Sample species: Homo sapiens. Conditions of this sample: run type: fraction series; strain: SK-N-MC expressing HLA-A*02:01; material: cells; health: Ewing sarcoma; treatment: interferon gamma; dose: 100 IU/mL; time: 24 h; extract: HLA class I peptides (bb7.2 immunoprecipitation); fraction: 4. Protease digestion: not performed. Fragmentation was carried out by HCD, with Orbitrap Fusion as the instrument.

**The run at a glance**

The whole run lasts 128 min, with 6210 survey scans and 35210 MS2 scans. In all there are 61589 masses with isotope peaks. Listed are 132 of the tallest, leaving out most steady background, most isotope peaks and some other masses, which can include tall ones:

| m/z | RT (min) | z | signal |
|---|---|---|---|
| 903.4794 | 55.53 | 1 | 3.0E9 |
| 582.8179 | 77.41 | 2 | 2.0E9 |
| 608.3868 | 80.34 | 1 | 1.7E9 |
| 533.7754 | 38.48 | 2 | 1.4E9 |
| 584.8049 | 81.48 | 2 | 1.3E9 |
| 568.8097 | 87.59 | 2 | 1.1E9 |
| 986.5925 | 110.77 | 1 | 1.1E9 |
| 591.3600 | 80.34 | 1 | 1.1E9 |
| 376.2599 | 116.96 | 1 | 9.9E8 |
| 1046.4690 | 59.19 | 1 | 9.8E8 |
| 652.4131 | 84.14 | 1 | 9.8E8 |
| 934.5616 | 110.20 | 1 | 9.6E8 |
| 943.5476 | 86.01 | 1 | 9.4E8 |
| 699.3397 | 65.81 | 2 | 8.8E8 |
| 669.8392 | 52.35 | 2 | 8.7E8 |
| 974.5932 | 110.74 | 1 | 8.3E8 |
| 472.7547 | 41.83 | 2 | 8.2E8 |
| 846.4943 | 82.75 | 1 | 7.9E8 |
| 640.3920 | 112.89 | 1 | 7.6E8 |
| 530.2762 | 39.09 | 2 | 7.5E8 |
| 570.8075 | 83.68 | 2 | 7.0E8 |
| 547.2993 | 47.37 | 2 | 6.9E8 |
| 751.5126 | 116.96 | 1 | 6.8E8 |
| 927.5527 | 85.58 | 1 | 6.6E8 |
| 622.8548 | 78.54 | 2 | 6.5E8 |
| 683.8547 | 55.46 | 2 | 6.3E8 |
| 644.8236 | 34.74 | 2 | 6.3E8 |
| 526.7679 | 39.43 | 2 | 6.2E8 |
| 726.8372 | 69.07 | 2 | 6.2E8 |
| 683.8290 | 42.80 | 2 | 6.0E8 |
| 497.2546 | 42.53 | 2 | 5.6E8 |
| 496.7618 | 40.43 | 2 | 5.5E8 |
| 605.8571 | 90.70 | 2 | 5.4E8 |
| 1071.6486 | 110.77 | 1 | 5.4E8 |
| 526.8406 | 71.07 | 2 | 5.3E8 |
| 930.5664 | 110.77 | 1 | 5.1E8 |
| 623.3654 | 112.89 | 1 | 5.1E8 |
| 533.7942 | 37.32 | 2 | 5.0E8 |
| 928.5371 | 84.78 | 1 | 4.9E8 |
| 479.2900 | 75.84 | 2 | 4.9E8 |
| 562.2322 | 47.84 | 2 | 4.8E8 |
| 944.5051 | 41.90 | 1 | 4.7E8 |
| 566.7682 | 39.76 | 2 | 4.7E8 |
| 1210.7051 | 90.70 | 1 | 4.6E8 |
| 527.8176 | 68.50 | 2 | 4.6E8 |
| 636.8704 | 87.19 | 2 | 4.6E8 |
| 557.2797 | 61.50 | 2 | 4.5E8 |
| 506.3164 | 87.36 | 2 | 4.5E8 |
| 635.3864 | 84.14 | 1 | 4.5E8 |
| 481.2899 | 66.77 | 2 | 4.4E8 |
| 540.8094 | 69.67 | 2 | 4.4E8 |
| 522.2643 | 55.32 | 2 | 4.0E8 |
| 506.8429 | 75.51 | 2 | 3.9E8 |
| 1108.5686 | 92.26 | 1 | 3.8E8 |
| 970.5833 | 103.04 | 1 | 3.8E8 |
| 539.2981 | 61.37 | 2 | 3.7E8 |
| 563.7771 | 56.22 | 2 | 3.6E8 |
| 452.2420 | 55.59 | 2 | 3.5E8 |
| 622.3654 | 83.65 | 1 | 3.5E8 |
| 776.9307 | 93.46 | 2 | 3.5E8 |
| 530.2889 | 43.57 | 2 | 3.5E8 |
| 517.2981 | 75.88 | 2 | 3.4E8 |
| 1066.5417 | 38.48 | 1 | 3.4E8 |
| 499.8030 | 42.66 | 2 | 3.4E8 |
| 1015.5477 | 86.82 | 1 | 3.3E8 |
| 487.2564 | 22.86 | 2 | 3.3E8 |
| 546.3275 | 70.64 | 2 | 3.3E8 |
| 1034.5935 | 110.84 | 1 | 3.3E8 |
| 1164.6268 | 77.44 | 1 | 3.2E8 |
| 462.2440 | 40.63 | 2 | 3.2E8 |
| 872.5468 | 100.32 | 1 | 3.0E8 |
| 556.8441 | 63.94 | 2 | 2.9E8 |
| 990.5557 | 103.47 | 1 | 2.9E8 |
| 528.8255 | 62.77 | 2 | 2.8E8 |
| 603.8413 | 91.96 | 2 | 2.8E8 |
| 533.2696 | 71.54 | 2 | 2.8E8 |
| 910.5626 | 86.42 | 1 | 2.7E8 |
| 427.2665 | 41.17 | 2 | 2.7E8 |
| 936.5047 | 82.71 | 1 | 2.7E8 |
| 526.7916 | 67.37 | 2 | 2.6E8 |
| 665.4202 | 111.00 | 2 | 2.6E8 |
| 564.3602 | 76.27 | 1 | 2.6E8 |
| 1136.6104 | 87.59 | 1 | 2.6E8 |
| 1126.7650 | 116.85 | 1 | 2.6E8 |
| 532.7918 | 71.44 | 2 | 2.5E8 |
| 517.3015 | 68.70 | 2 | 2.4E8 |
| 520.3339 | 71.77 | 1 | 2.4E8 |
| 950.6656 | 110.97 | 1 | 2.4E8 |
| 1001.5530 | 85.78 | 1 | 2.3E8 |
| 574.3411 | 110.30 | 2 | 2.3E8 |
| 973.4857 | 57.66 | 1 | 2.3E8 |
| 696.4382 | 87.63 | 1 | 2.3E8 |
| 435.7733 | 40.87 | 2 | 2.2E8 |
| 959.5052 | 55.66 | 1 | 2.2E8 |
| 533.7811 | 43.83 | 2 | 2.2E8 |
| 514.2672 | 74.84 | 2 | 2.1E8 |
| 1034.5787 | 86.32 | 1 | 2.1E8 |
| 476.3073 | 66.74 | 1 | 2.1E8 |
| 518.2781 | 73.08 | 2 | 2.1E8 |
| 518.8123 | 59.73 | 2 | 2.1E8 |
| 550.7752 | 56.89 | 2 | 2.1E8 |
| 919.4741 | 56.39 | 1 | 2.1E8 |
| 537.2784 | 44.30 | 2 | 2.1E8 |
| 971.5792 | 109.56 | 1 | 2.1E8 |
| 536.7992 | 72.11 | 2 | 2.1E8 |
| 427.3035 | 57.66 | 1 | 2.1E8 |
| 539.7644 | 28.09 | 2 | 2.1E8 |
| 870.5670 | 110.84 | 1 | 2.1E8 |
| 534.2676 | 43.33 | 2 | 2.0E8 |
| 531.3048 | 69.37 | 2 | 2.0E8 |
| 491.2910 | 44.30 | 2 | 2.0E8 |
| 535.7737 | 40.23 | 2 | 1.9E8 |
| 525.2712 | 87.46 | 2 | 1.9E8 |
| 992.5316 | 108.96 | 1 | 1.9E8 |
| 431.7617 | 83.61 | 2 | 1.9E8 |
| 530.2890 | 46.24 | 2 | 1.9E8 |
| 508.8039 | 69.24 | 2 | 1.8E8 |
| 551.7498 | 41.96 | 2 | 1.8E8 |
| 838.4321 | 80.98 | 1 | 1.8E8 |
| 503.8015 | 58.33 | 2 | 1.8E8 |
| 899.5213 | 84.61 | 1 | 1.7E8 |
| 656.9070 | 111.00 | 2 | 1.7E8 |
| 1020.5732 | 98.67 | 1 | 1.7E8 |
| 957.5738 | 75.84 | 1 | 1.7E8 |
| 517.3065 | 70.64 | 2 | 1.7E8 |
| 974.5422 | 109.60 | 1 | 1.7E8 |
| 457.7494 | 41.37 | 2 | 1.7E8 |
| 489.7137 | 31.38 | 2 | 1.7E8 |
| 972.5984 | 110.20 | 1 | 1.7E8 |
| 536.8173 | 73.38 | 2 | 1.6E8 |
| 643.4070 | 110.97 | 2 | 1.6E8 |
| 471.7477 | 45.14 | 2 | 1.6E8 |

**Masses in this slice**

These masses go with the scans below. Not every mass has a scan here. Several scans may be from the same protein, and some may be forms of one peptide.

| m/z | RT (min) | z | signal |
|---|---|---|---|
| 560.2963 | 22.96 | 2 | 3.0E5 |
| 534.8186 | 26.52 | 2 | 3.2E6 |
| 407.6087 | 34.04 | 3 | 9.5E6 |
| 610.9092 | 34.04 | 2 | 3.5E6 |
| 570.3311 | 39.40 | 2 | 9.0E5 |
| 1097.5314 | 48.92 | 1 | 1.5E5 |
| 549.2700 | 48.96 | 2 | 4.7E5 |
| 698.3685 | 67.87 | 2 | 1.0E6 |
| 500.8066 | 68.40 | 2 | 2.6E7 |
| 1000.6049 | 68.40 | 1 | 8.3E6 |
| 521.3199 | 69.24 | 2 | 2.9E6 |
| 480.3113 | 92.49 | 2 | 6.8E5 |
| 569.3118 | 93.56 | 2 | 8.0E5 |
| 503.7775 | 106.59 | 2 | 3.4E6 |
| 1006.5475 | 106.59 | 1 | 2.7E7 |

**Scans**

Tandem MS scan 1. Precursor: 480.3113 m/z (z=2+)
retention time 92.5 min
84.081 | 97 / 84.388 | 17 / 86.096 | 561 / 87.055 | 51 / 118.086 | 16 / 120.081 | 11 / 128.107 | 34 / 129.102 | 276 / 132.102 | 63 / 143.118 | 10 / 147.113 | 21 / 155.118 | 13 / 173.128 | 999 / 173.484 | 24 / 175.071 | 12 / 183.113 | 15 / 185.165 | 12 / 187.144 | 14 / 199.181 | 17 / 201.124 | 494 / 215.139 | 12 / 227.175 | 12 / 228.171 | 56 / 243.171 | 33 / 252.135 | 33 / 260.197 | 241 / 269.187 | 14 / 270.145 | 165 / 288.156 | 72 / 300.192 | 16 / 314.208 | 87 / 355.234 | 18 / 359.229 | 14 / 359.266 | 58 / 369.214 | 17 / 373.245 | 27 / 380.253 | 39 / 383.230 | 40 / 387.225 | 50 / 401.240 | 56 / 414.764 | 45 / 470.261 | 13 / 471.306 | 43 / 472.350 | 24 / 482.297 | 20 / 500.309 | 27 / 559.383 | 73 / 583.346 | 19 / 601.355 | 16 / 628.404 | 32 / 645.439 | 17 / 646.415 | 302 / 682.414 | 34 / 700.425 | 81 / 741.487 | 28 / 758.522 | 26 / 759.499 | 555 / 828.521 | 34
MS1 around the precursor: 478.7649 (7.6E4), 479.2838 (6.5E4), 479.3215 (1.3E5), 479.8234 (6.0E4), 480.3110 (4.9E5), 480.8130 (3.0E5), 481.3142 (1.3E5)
Ranking:
  SLLSSLVKL (99%)
Annotation:
ion	m/z
Imm-K-NH3	84.081
Imm-L/I	86.096
y1	132.102
a2	173.128
int. SS	175.071
b2-H2O	183.113
int. LL-CO	199.181
b2	201.124
int. LL	227.175
int. VK	228.171
y2-NH3	243.171
y2	260.197
int. LSS-H2O	270.145
int. LSS	288.156
int. SLV	300.192
b3	314.208
y3	359.266
a4	373.245
y7++	380.253
b4-H2O	383.230
int. SSLV	387.225
b4	401.240
b8++	414.764
b5-H2O	470.261
precursor-H2O++	471.306
y4	472.350
y5	559.383
b6-H2O	583.346
b6	601.355
y6-H2O	628.404
y6	646.415
b7-H2O	682.414
b7	700.425
y7-H2O	741.487
y7	759.499
b8	828.521

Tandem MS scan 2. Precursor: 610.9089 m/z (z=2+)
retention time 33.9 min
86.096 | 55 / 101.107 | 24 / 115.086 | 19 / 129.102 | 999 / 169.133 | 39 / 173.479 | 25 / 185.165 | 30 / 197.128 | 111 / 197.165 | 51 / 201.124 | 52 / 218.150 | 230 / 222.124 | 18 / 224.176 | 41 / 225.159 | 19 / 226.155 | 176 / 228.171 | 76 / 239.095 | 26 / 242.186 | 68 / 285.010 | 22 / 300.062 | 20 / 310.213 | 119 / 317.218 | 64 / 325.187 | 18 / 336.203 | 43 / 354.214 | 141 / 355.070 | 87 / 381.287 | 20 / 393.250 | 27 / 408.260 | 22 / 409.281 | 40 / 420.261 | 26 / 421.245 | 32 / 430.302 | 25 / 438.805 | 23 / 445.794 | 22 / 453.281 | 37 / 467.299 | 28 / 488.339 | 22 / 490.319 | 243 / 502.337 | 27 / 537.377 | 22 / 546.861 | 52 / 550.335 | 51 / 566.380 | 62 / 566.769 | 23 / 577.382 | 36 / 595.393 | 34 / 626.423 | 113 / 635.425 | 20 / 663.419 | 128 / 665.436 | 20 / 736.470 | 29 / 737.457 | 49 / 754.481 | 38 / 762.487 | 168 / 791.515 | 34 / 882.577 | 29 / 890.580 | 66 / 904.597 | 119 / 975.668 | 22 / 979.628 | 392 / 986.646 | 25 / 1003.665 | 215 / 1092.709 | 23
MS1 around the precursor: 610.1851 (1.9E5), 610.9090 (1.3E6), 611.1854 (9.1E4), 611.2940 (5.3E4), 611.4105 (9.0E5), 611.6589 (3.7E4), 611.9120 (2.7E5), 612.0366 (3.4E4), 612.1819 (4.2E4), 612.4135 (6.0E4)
Ranking:
  KLPKQPVIVKA (99%)
Annotation:
ion	m/z
Imm-L/I	86.096
a1	101.107
int. PV-CO	169.133
int. PV	197.128
y2-NH3	201.124
y2	218.150
b2-H2O	224.176
b2-NH3	225.159
int. PK	226.155
int. VK	228.171
b2	242.186
int. PVI	310.213
y3	317.218
int. QPV	325.187
int. PKQ	354.214
int. PVIV	409.281
y4	430.302
int. KQPV	453.281
int. LPKQ	467.299
y9++	490.319
b9++	502.337
int. PVIVK	537.377
y10++	546.861
int. PKQPV	550.335
b10++	566.380
b5-H2O	577.382
b5	595.393
y6	626.423
int. PKQPVI	663.419
y7-NH3	737.457
y7	754.481
b7	791.515
y8	882.577
b8	904.597
a9	975.668
y9	979.628
b9-NH3	986.646
b9	1003.665
y10	1092.709

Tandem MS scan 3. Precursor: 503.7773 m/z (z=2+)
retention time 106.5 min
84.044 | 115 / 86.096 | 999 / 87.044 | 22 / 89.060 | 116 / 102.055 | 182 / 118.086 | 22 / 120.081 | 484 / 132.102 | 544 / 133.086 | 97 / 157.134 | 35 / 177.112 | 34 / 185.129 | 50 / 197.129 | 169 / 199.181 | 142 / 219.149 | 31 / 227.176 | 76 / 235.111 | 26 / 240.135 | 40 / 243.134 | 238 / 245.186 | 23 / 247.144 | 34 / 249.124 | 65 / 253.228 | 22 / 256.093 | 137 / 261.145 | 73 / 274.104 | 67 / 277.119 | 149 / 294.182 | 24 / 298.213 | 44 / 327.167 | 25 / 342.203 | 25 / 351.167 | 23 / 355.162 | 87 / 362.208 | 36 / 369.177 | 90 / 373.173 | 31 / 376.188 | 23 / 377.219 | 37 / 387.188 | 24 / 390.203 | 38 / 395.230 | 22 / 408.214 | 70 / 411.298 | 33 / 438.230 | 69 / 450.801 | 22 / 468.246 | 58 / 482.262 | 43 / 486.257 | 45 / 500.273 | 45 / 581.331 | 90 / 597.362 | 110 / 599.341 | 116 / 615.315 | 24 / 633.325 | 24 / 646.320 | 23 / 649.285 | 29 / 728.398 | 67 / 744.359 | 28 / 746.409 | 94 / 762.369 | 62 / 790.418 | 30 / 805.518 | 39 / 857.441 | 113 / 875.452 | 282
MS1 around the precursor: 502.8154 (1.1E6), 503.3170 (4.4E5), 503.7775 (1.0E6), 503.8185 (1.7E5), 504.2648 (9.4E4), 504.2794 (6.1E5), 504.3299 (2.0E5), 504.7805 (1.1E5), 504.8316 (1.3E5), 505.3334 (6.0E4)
Ranking:
  LLDGTVFEI (98%)
Annotation:
ion	m/z
Imm-E-H2O	84.044
Imm-L/I	86.096
Imm-E	102.055
Imm-F	120.081
y1	132.102
a2	199.181
int. VF-CO	219.149
b2	227.176
y2-H2O	243.134
int. VF	247.144
int. FE-CO	249.124
int. DGT-H2O	256.093
y2	261.145
int. DGT	274.104
int. FE	277.119
b3	342.203
int. DGTV	373.173
int. VFE	376.188
int. LDGT	387.188
y3-H2O	390.203
y3	408.214
b5-H2O	482.262
b5	500.273
b6-H2O	581.331
b6	599.341
b7-H2O	728.398
b7	746.409
y7-H2O	762.369
b8-H2O	857.441
b8	875.452
Likely also present: ALLLPPVTLA [z=2] - b2 185.129, b3 298.213, b4 411.298, y6 597.362, b8 805.518

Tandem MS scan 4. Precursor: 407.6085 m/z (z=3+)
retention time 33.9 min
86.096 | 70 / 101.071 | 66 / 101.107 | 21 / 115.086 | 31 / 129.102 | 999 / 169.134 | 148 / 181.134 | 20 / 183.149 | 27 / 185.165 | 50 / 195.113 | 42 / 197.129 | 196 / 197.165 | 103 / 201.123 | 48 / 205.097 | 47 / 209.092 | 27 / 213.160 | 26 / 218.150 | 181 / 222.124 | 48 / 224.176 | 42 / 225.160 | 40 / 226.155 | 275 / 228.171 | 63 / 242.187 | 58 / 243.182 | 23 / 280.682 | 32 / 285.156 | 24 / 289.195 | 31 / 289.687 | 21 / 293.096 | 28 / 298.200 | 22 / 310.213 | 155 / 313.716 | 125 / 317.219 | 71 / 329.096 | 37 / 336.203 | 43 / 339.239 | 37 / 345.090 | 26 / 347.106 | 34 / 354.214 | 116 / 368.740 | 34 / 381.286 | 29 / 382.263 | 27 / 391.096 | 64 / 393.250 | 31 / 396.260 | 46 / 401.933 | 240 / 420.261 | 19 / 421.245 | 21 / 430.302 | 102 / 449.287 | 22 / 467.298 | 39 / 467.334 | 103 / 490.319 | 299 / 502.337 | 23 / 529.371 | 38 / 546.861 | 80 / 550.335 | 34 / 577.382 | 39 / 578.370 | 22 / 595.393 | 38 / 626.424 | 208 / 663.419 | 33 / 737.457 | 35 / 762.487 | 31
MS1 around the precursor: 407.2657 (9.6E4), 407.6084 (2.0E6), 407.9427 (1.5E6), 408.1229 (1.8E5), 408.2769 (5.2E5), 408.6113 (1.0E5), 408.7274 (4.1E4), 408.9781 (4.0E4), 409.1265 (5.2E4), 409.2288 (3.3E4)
Same neutral mass as scan 2, in a different charge state and at about the same time. The peaks in common include scan 2's b5, b9++, y2, y3, y4, y6, y9++ and y10++.
Ranking:
  KLPKQPVIVKA (99%)
Annotation:
ion	m/z
Imm-L/I	86.096
Imm-Q	101.071
a1	101.107
y2-NH3	201.123
y2	218.150
b2-H2O	224.176
b2-NH3	225.160
b2	242.187
b5-H2O++	289.195
b5-NH3++	289.687
b5++	298.200
int. PVI	310.213
y6++	313.716
y3	317.219
b3	339.239
int. PKQ	354.214
b7++	396.260
precursor-NH3+++	401.933
y4	430.302
int. LPKQ	467.298
b4	467.334
y9++	490.319
b9++	502.337
y5	529.371
y10++	546.861
int. PKQPV	550.335
b5-H2O	577.382
b5-NH3	578.370
b5	595.393
y6	626.424
int. PKQPVI	663.419
y7-NH3	737.457

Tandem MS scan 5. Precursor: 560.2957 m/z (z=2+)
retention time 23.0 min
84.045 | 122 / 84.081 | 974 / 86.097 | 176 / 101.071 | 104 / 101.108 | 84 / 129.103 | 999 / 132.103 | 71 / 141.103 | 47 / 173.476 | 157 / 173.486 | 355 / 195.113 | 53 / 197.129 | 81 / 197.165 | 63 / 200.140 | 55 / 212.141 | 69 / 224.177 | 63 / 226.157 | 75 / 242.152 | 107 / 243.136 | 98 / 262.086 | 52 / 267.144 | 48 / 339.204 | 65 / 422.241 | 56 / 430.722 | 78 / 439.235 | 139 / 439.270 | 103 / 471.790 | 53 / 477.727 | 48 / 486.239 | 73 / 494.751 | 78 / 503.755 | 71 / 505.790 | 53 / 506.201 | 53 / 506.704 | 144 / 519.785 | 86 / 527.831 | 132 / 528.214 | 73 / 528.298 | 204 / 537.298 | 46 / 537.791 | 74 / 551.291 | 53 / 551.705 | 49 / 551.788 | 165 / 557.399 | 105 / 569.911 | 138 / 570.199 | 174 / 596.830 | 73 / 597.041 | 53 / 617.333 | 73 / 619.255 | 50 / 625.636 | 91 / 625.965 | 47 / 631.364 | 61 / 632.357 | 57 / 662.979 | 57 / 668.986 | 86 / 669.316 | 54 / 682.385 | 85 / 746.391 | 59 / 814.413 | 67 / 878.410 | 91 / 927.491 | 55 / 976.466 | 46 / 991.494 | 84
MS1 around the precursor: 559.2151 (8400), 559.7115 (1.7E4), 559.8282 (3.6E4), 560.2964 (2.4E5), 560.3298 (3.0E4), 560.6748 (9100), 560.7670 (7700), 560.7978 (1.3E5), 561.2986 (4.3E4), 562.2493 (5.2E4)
Ranking:
  KLNM(ox)KDNQL (99%)
Annotation:
ion	m/z
Imm-Q-NH3	84.045
Imm-K-NH3	84.081
Imm-L/I	86.097
Imm-Q	101.071
a1	101.108
y1	132.103
b2-H2O	224.177
y2-H2O	242.152
y2-NH3	243.136
b3-NH3	339.204
b7++	430.722
b4-CH4SO	439.270
b4-NH3	486.239
b8++	494.751
precursor-CH4SO++	528.298
precursor-H2O++	551.291
precursor-NH3++	551.788
y5	617.333
b5	631.364
b6	746.391
y7-CH4SO	814.413
y7	878.410
y8-CH4SO	927.491
y8	991.494

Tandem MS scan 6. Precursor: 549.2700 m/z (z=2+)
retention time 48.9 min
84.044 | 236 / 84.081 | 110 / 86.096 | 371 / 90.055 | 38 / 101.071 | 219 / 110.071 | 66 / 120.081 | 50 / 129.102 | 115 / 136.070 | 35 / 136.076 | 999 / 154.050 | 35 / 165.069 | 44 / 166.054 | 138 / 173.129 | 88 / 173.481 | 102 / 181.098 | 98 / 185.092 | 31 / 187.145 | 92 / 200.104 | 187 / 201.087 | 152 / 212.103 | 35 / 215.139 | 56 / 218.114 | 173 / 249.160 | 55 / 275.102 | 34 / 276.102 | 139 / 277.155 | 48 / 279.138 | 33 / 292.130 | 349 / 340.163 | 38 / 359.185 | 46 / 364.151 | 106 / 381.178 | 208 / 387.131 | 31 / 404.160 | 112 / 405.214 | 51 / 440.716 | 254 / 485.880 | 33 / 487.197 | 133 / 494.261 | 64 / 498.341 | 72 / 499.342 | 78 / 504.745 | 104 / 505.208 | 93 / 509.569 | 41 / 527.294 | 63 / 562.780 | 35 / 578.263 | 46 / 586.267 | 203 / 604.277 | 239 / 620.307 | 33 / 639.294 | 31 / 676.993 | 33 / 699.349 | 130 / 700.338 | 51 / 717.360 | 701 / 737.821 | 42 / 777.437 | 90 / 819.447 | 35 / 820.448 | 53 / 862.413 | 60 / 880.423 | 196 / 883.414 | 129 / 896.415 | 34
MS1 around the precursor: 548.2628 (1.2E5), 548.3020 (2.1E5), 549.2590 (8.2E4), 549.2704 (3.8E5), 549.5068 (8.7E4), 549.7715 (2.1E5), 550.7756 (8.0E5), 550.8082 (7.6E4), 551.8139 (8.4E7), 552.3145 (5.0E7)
Ranking:
  M(ox)QQTVIYQA (99%)
Annotation:
ion	m/z
Imm-Q-NH3	84.044
Imm-L/I	86.096
y1	90.055
Imm-Q	101.071
Imm-Y	136.076
y2-H2O	200.104
y2-NH3	201.087
b2-CH4SO	212.103
y2	218.114
int. IY-CO	249.160
b2	276.102
int. IY	277.155
int. YQ	292.130
b3-CH4SO	340.163
y3-NH3	364.151
y3	381.178
b3-NH3	387.131
b3	404.160
int. IYQ	405.214
b4-H2O	487.197
y4	494.261
b4	505.208
b5-H2O	586.267
b5	604.277
b6-H2O	699.349
b6-NH3	700.338
b6	717.360
b7-H2O	862.413
b7	880.423

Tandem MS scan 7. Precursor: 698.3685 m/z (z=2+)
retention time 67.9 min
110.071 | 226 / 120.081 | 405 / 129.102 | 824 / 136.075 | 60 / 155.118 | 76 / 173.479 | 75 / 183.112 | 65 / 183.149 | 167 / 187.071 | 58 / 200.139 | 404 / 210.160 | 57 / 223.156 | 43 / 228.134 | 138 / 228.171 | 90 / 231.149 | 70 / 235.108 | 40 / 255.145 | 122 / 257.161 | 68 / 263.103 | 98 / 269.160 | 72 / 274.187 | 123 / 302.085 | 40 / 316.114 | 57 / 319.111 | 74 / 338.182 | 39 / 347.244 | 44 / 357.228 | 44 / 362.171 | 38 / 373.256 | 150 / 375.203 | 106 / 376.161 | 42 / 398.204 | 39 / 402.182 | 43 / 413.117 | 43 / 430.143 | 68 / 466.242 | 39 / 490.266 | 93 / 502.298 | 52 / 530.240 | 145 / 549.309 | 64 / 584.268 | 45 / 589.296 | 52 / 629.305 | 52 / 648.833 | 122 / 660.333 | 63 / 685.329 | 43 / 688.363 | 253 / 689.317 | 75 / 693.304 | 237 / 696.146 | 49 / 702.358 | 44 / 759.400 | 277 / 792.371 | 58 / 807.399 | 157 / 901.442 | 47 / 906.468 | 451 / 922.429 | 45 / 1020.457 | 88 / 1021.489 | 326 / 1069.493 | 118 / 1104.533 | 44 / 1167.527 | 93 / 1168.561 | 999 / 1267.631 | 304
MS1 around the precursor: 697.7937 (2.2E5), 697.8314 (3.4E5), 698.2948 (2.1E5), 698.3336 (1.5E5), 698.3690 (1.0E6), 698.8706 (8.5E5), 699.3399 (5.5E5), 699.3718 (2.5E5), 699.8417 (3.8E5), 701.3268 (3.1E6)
Ranking:
  KVFDFAGEEVRV (99%)
Annotation:
ion	m/z
Imm-F	120.081
int. GE	187.071
b2-H2O	210.160
b2	228.171
int. FD-CO	235.108
y2-NH3	257.161
int. FD	263.103
y2	274.187
int. GEE	316.114
a3	347.244
b3-H2O	357.228
int. VFD	362.171
y3	373.256
b4	490.266
y4	502.298
y6	688.363
y7	759.400
y8	906.468
y9	1021.489
b10-H2O	1104.533
y10	1168.561
y11	1267.631

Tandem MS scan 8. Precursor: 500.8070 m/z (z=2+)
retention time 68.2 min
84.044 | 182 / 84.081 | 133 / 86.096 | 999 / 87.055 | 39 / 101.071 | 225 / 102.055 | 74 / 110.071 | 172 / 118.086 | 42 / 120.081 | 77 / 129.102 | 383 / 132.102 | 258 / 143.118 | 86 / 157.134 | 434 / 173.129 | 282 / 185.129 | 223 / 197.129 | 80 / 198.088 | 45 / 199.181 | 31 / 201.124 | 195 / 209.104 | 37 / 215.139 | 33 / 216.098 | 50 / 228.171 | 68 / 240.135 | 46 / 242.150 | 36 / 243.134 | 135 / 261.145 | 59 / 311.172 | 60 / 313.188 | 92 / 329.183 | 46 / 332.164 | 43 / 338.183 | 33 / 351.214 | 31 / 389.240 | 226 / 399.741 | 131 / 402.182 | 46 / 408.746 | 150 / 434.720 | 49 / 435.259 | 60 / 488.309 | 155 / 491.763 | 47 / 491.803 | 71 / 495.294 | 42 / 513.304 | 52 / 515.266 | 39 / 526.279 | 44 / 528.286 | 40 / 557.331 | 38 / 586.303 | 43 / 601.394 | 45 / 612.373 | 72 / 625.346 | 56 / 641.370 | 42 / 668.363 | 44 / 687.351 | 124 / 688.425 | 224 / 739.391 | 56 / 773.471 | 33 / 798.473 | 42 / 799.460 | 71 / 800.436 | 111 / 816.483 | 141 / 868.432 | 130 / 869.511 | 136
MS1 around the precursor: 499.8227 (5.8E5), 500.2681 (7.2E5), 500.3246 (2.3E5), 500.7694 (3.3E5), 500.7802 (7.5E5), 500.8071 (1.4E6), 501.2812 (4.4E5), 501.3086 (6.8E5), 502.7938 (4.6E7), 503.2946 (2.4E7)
Ranking:
  ALQSLVKEL (99%)
Annotation:
ion	m/z
Imm-E-H2O	84.044
Imm-K-NH3	84.081
Imm-L/I	86.096
Imm-Q	101.071
Imm-E	102.055
y1	132.102
a2	157.134
b2	185.129
int. QS-H2O	198.088
int. QS	216.098
int. VK	228.171
int. LQ	242.150
y2-H2O	243.134
y2	261.145
int. LQS-H2O	311.172
b3	313.188
int. LQS	329.183
y3	389.240
y7-H2O++	399.741
y7++	408.746
b8++	435.259
y4	488.309
precursor-H2O++	491.803
b5-H2O	495.294
b5	513.304
y5	601.394
b6	612.373
y6	688.425
y7-H2O	798.473
y7-NH3	799.460
y7	816.483
b8	869.511
Likely also present: SLLTAIHM(ox)V [z=2] - y1 118.086, b2 201.124, y3 402.182, y4 515.266, y5 586.303, y6 687.351, y7 800.436

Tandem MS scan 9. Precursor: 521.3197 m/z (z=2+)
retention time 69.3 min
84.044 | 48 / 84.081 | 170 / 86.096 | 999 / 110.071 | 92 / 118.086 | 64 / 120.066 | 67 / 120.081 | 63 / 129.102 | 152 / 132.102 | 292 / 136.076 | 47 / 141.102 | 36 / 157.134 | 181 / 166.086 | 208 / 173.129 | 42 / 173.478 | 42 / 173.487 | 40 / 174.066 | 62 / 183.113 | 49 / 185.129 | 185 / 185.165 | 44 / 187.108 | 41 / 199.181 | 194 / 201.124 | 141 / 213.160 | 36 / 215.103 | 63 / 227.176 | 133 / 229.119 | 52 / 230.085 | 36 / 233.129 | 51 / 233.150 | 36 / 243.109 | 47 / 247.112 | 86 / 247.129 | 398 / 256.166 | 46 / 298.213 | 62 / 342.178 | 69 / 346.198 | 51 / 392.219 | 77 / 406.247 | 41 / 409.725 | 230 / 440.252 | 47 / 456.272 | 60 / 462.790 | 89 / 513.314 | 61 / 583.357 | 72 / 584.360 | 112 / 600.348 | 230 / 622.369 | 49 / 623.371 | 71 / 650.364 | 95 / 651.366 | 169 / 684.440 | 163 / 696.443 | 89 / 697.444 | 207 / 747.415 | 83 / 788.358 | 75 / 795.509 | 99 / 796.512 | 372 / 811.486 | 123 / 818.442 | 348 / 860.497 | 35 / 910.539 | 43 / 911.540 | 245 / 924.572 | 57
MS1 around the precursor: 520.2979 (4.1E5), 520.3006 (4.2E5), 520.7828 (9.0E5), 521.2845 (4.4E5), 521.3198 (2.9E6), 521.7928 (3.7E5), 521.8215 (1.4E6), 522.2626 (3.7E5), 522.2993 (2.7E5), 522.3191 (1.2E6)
Ranking:
  KLNQVLVDI (99%)
Annotation:
ion	m/z
Imm-Q-NH3	84.044
Imm-K-NH3	84.081
Imm-L/I	86.096
y1	132.102
y2-H2O	229.119
y2	247.129
int. NQV	342.178
y3	346.198
b5	583.357
b6	696.443
b7	795.509
b8	910.539

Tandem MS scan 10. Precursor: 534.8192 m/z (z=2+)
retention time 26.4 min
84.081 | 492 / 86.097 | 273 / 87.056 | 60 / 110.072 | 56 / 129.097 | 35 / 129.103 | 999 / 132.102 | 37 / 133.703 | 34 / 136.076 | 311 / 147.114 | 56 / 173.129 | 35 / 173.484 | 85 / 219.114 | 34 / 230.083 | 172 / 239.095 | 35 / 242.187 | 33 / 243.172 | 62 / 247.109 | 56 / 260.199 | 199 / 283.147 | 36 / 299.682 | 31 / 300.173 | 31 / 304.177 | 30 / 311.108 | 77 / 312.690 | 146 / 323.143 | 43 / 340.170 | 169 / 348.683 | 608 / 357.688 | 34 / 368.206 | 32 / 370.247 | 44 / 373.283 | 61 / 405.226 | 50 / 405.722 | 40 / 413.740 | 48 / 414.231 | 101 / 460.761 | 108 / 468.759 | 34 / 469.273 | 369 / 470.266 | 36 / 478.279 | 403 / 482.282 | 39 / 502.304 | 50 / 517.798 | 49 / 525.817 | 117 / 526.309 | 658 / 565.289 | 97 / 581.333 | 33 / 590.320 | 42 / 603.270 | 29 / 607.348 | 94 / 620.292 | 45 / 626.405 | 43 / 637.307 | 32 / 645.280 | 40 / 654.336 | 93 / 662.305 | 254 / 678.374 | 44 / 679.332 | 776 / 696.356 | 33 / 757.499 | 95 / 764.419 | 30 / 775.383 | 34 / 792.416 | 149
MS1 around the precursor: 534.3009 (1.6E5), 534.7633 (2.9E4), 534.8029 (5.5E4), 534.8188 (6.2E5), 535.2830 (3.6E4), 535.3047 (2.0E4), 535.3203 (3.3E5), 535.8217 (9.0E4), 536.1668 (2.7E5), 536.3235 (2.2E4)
Ranking:
  NPRRGDIKL (90%)
Annotation:
ion	m/z
Imm-K-NH3	84.081
Imm-L/I	86.097
a1	87.056
y1	132.102
y2-H2O	242.187
y2-NH3	243.172
y2	260.199
b6-NH3++	340.170
b6++	348.683
b3	368.206
y3	373.283
b7++	405.226
b8-NH3++	460.761
b8++	469.273
precursor-H2O++	525.817
precursor-NH3++	526.309
b5	581.333
b6-NH3	679.332
b6	696.356
b7-NH3	792.416

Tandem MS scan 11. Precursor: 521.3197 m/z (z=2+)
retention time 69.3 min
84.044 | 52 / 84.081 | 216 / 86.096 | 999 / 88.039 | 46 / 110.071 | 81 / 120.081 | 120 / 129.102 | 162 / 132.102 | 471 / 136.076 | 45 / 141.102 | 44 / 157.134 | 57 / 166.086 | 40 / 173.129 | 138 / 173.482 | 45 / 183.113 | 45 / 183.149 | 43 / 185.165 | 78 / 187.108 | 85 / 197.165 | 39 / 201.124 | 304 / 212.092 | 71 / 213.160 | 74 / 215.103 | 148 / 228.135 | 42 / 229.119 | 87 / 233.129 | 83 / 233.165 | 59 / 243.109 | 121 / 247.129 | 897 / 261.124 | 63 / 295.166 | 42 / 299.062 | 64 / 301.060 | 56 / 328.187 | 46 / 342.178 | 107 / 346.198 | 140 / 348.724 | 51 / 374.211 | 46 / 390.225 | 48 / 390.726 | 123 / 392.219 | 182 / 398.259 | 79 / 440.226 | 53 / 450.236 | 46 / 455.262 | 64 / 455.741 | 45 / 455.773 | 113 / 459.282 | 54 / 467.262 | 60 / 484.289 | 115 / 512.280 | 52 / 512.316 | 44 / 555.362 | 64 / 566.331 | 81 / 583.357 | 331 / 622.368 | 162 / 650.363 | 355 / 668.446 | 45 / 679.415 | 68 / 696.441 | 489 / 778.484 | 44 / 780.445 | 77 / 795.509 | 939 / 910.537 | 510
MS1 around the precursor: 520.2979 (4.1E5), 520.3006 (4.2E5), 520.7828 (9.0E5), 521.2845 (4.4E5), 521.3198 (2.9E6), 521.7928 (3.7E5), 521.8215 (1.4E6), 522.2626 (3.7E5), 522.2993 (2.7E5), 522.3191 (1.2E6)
The same precursor as scan 9 and at about the same time. Shared peaks include scan 9's b5, b6, b7, b8, y1, y2 and y3.
Ranking:
  KLNQVLVDI (99%)
Annotation:
ion	m/z
Imm-Q-NH3	84.044
Imm-K-NH3	84.081
Imm-L/I	86.096
Imm-D	88.039
y1	132.102
int. VL-CO	185.165
int. VD-CO	187.108
int. VL	213.160
int. VD	215.103
int. LN	228.135
y2-H2O	229.119
int. NQ	243.109
y2	247.129
y3-H2O	328.187
int. NQV	342.178
y3	346.198
b6++	348.724
b7++	398.259
int. LNQV	455.262
b8++	455.773
y4	459.282
b4-NH3	467.262
b4	484.289
precursor-H2O++	512.316
a5	555.362
b5-NH3	566.331
b5	583.357
a6	668.446
b6-NH3	679.415
b6	696.441
b7-NH3	778.484
b7	795.509
b8	910.537

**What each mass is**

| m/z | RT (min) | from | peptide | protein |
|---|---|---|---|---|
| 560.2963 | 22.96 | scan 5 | KLNM(ox)KDNQL | SHOC2 |
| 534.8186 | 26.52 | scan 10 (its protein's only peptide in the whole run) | NPRRGDIKL | ANGEL2 (rests on one peptide) |
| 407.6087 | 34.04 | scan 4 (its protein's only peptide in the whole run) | KLPKQPVIVKA | RPL27A (rests on one peptide) |
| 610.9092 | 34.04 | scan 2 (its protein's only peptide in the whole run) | KLPKQPVIVKA | RPL27A (rests on one peptide) |
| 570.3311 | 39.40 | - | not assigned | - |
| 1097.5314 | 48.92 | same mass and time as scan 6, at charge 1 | M(ox)QQTVIYQA | ANLN |
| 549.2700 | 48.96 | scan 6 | M(ox)QQTVIYQA | ANLN |
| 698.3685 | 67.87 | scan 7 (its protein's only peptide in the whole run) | KVFDFAGEEVRV | CFDP1 (rests on one peptide) |
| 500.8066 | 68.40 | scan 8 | ALQSLVKEL | DGCR6L (or a close relative) |
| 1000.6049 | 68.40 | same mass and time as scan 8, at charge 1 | ALQSLVKEL | DGCR6L (or a close relative) |
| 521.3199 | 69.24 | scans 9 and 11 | KLNQVLVDI | ANLN |
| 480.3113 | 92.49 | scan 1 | SLLSSLVKL | SHOC2 |
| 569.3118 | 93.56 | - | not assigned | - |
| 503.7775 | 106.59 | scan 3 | LLDGTVFEI | DGCR6L (or a close relative) |
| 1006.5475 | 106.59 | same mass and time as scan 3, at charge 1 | LLDGTVFEI | DGCR6L (or a close relative) |

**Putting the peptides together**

- Scans 1 and 5: 2 peptides of Leucine-rich repeat protein SHOC-2 (SHOC2, Q9UQ13). These scans cover residues 325-333 and 383-391 of its 582 residues.
- Scans 3 and 8: 2 peptides of Protein DGCR6L (DGCR6L, Q9BY27). These scans cover residues 27-35 and 55-63 of its 220 residues. Each could also come from a close relative.
- Scans 6, 9 and 11: 2 peptides of Anillin (ANLN, Q9NQW6). These scans cover residues 729-737 and 1101-1109 of its 1124 residues.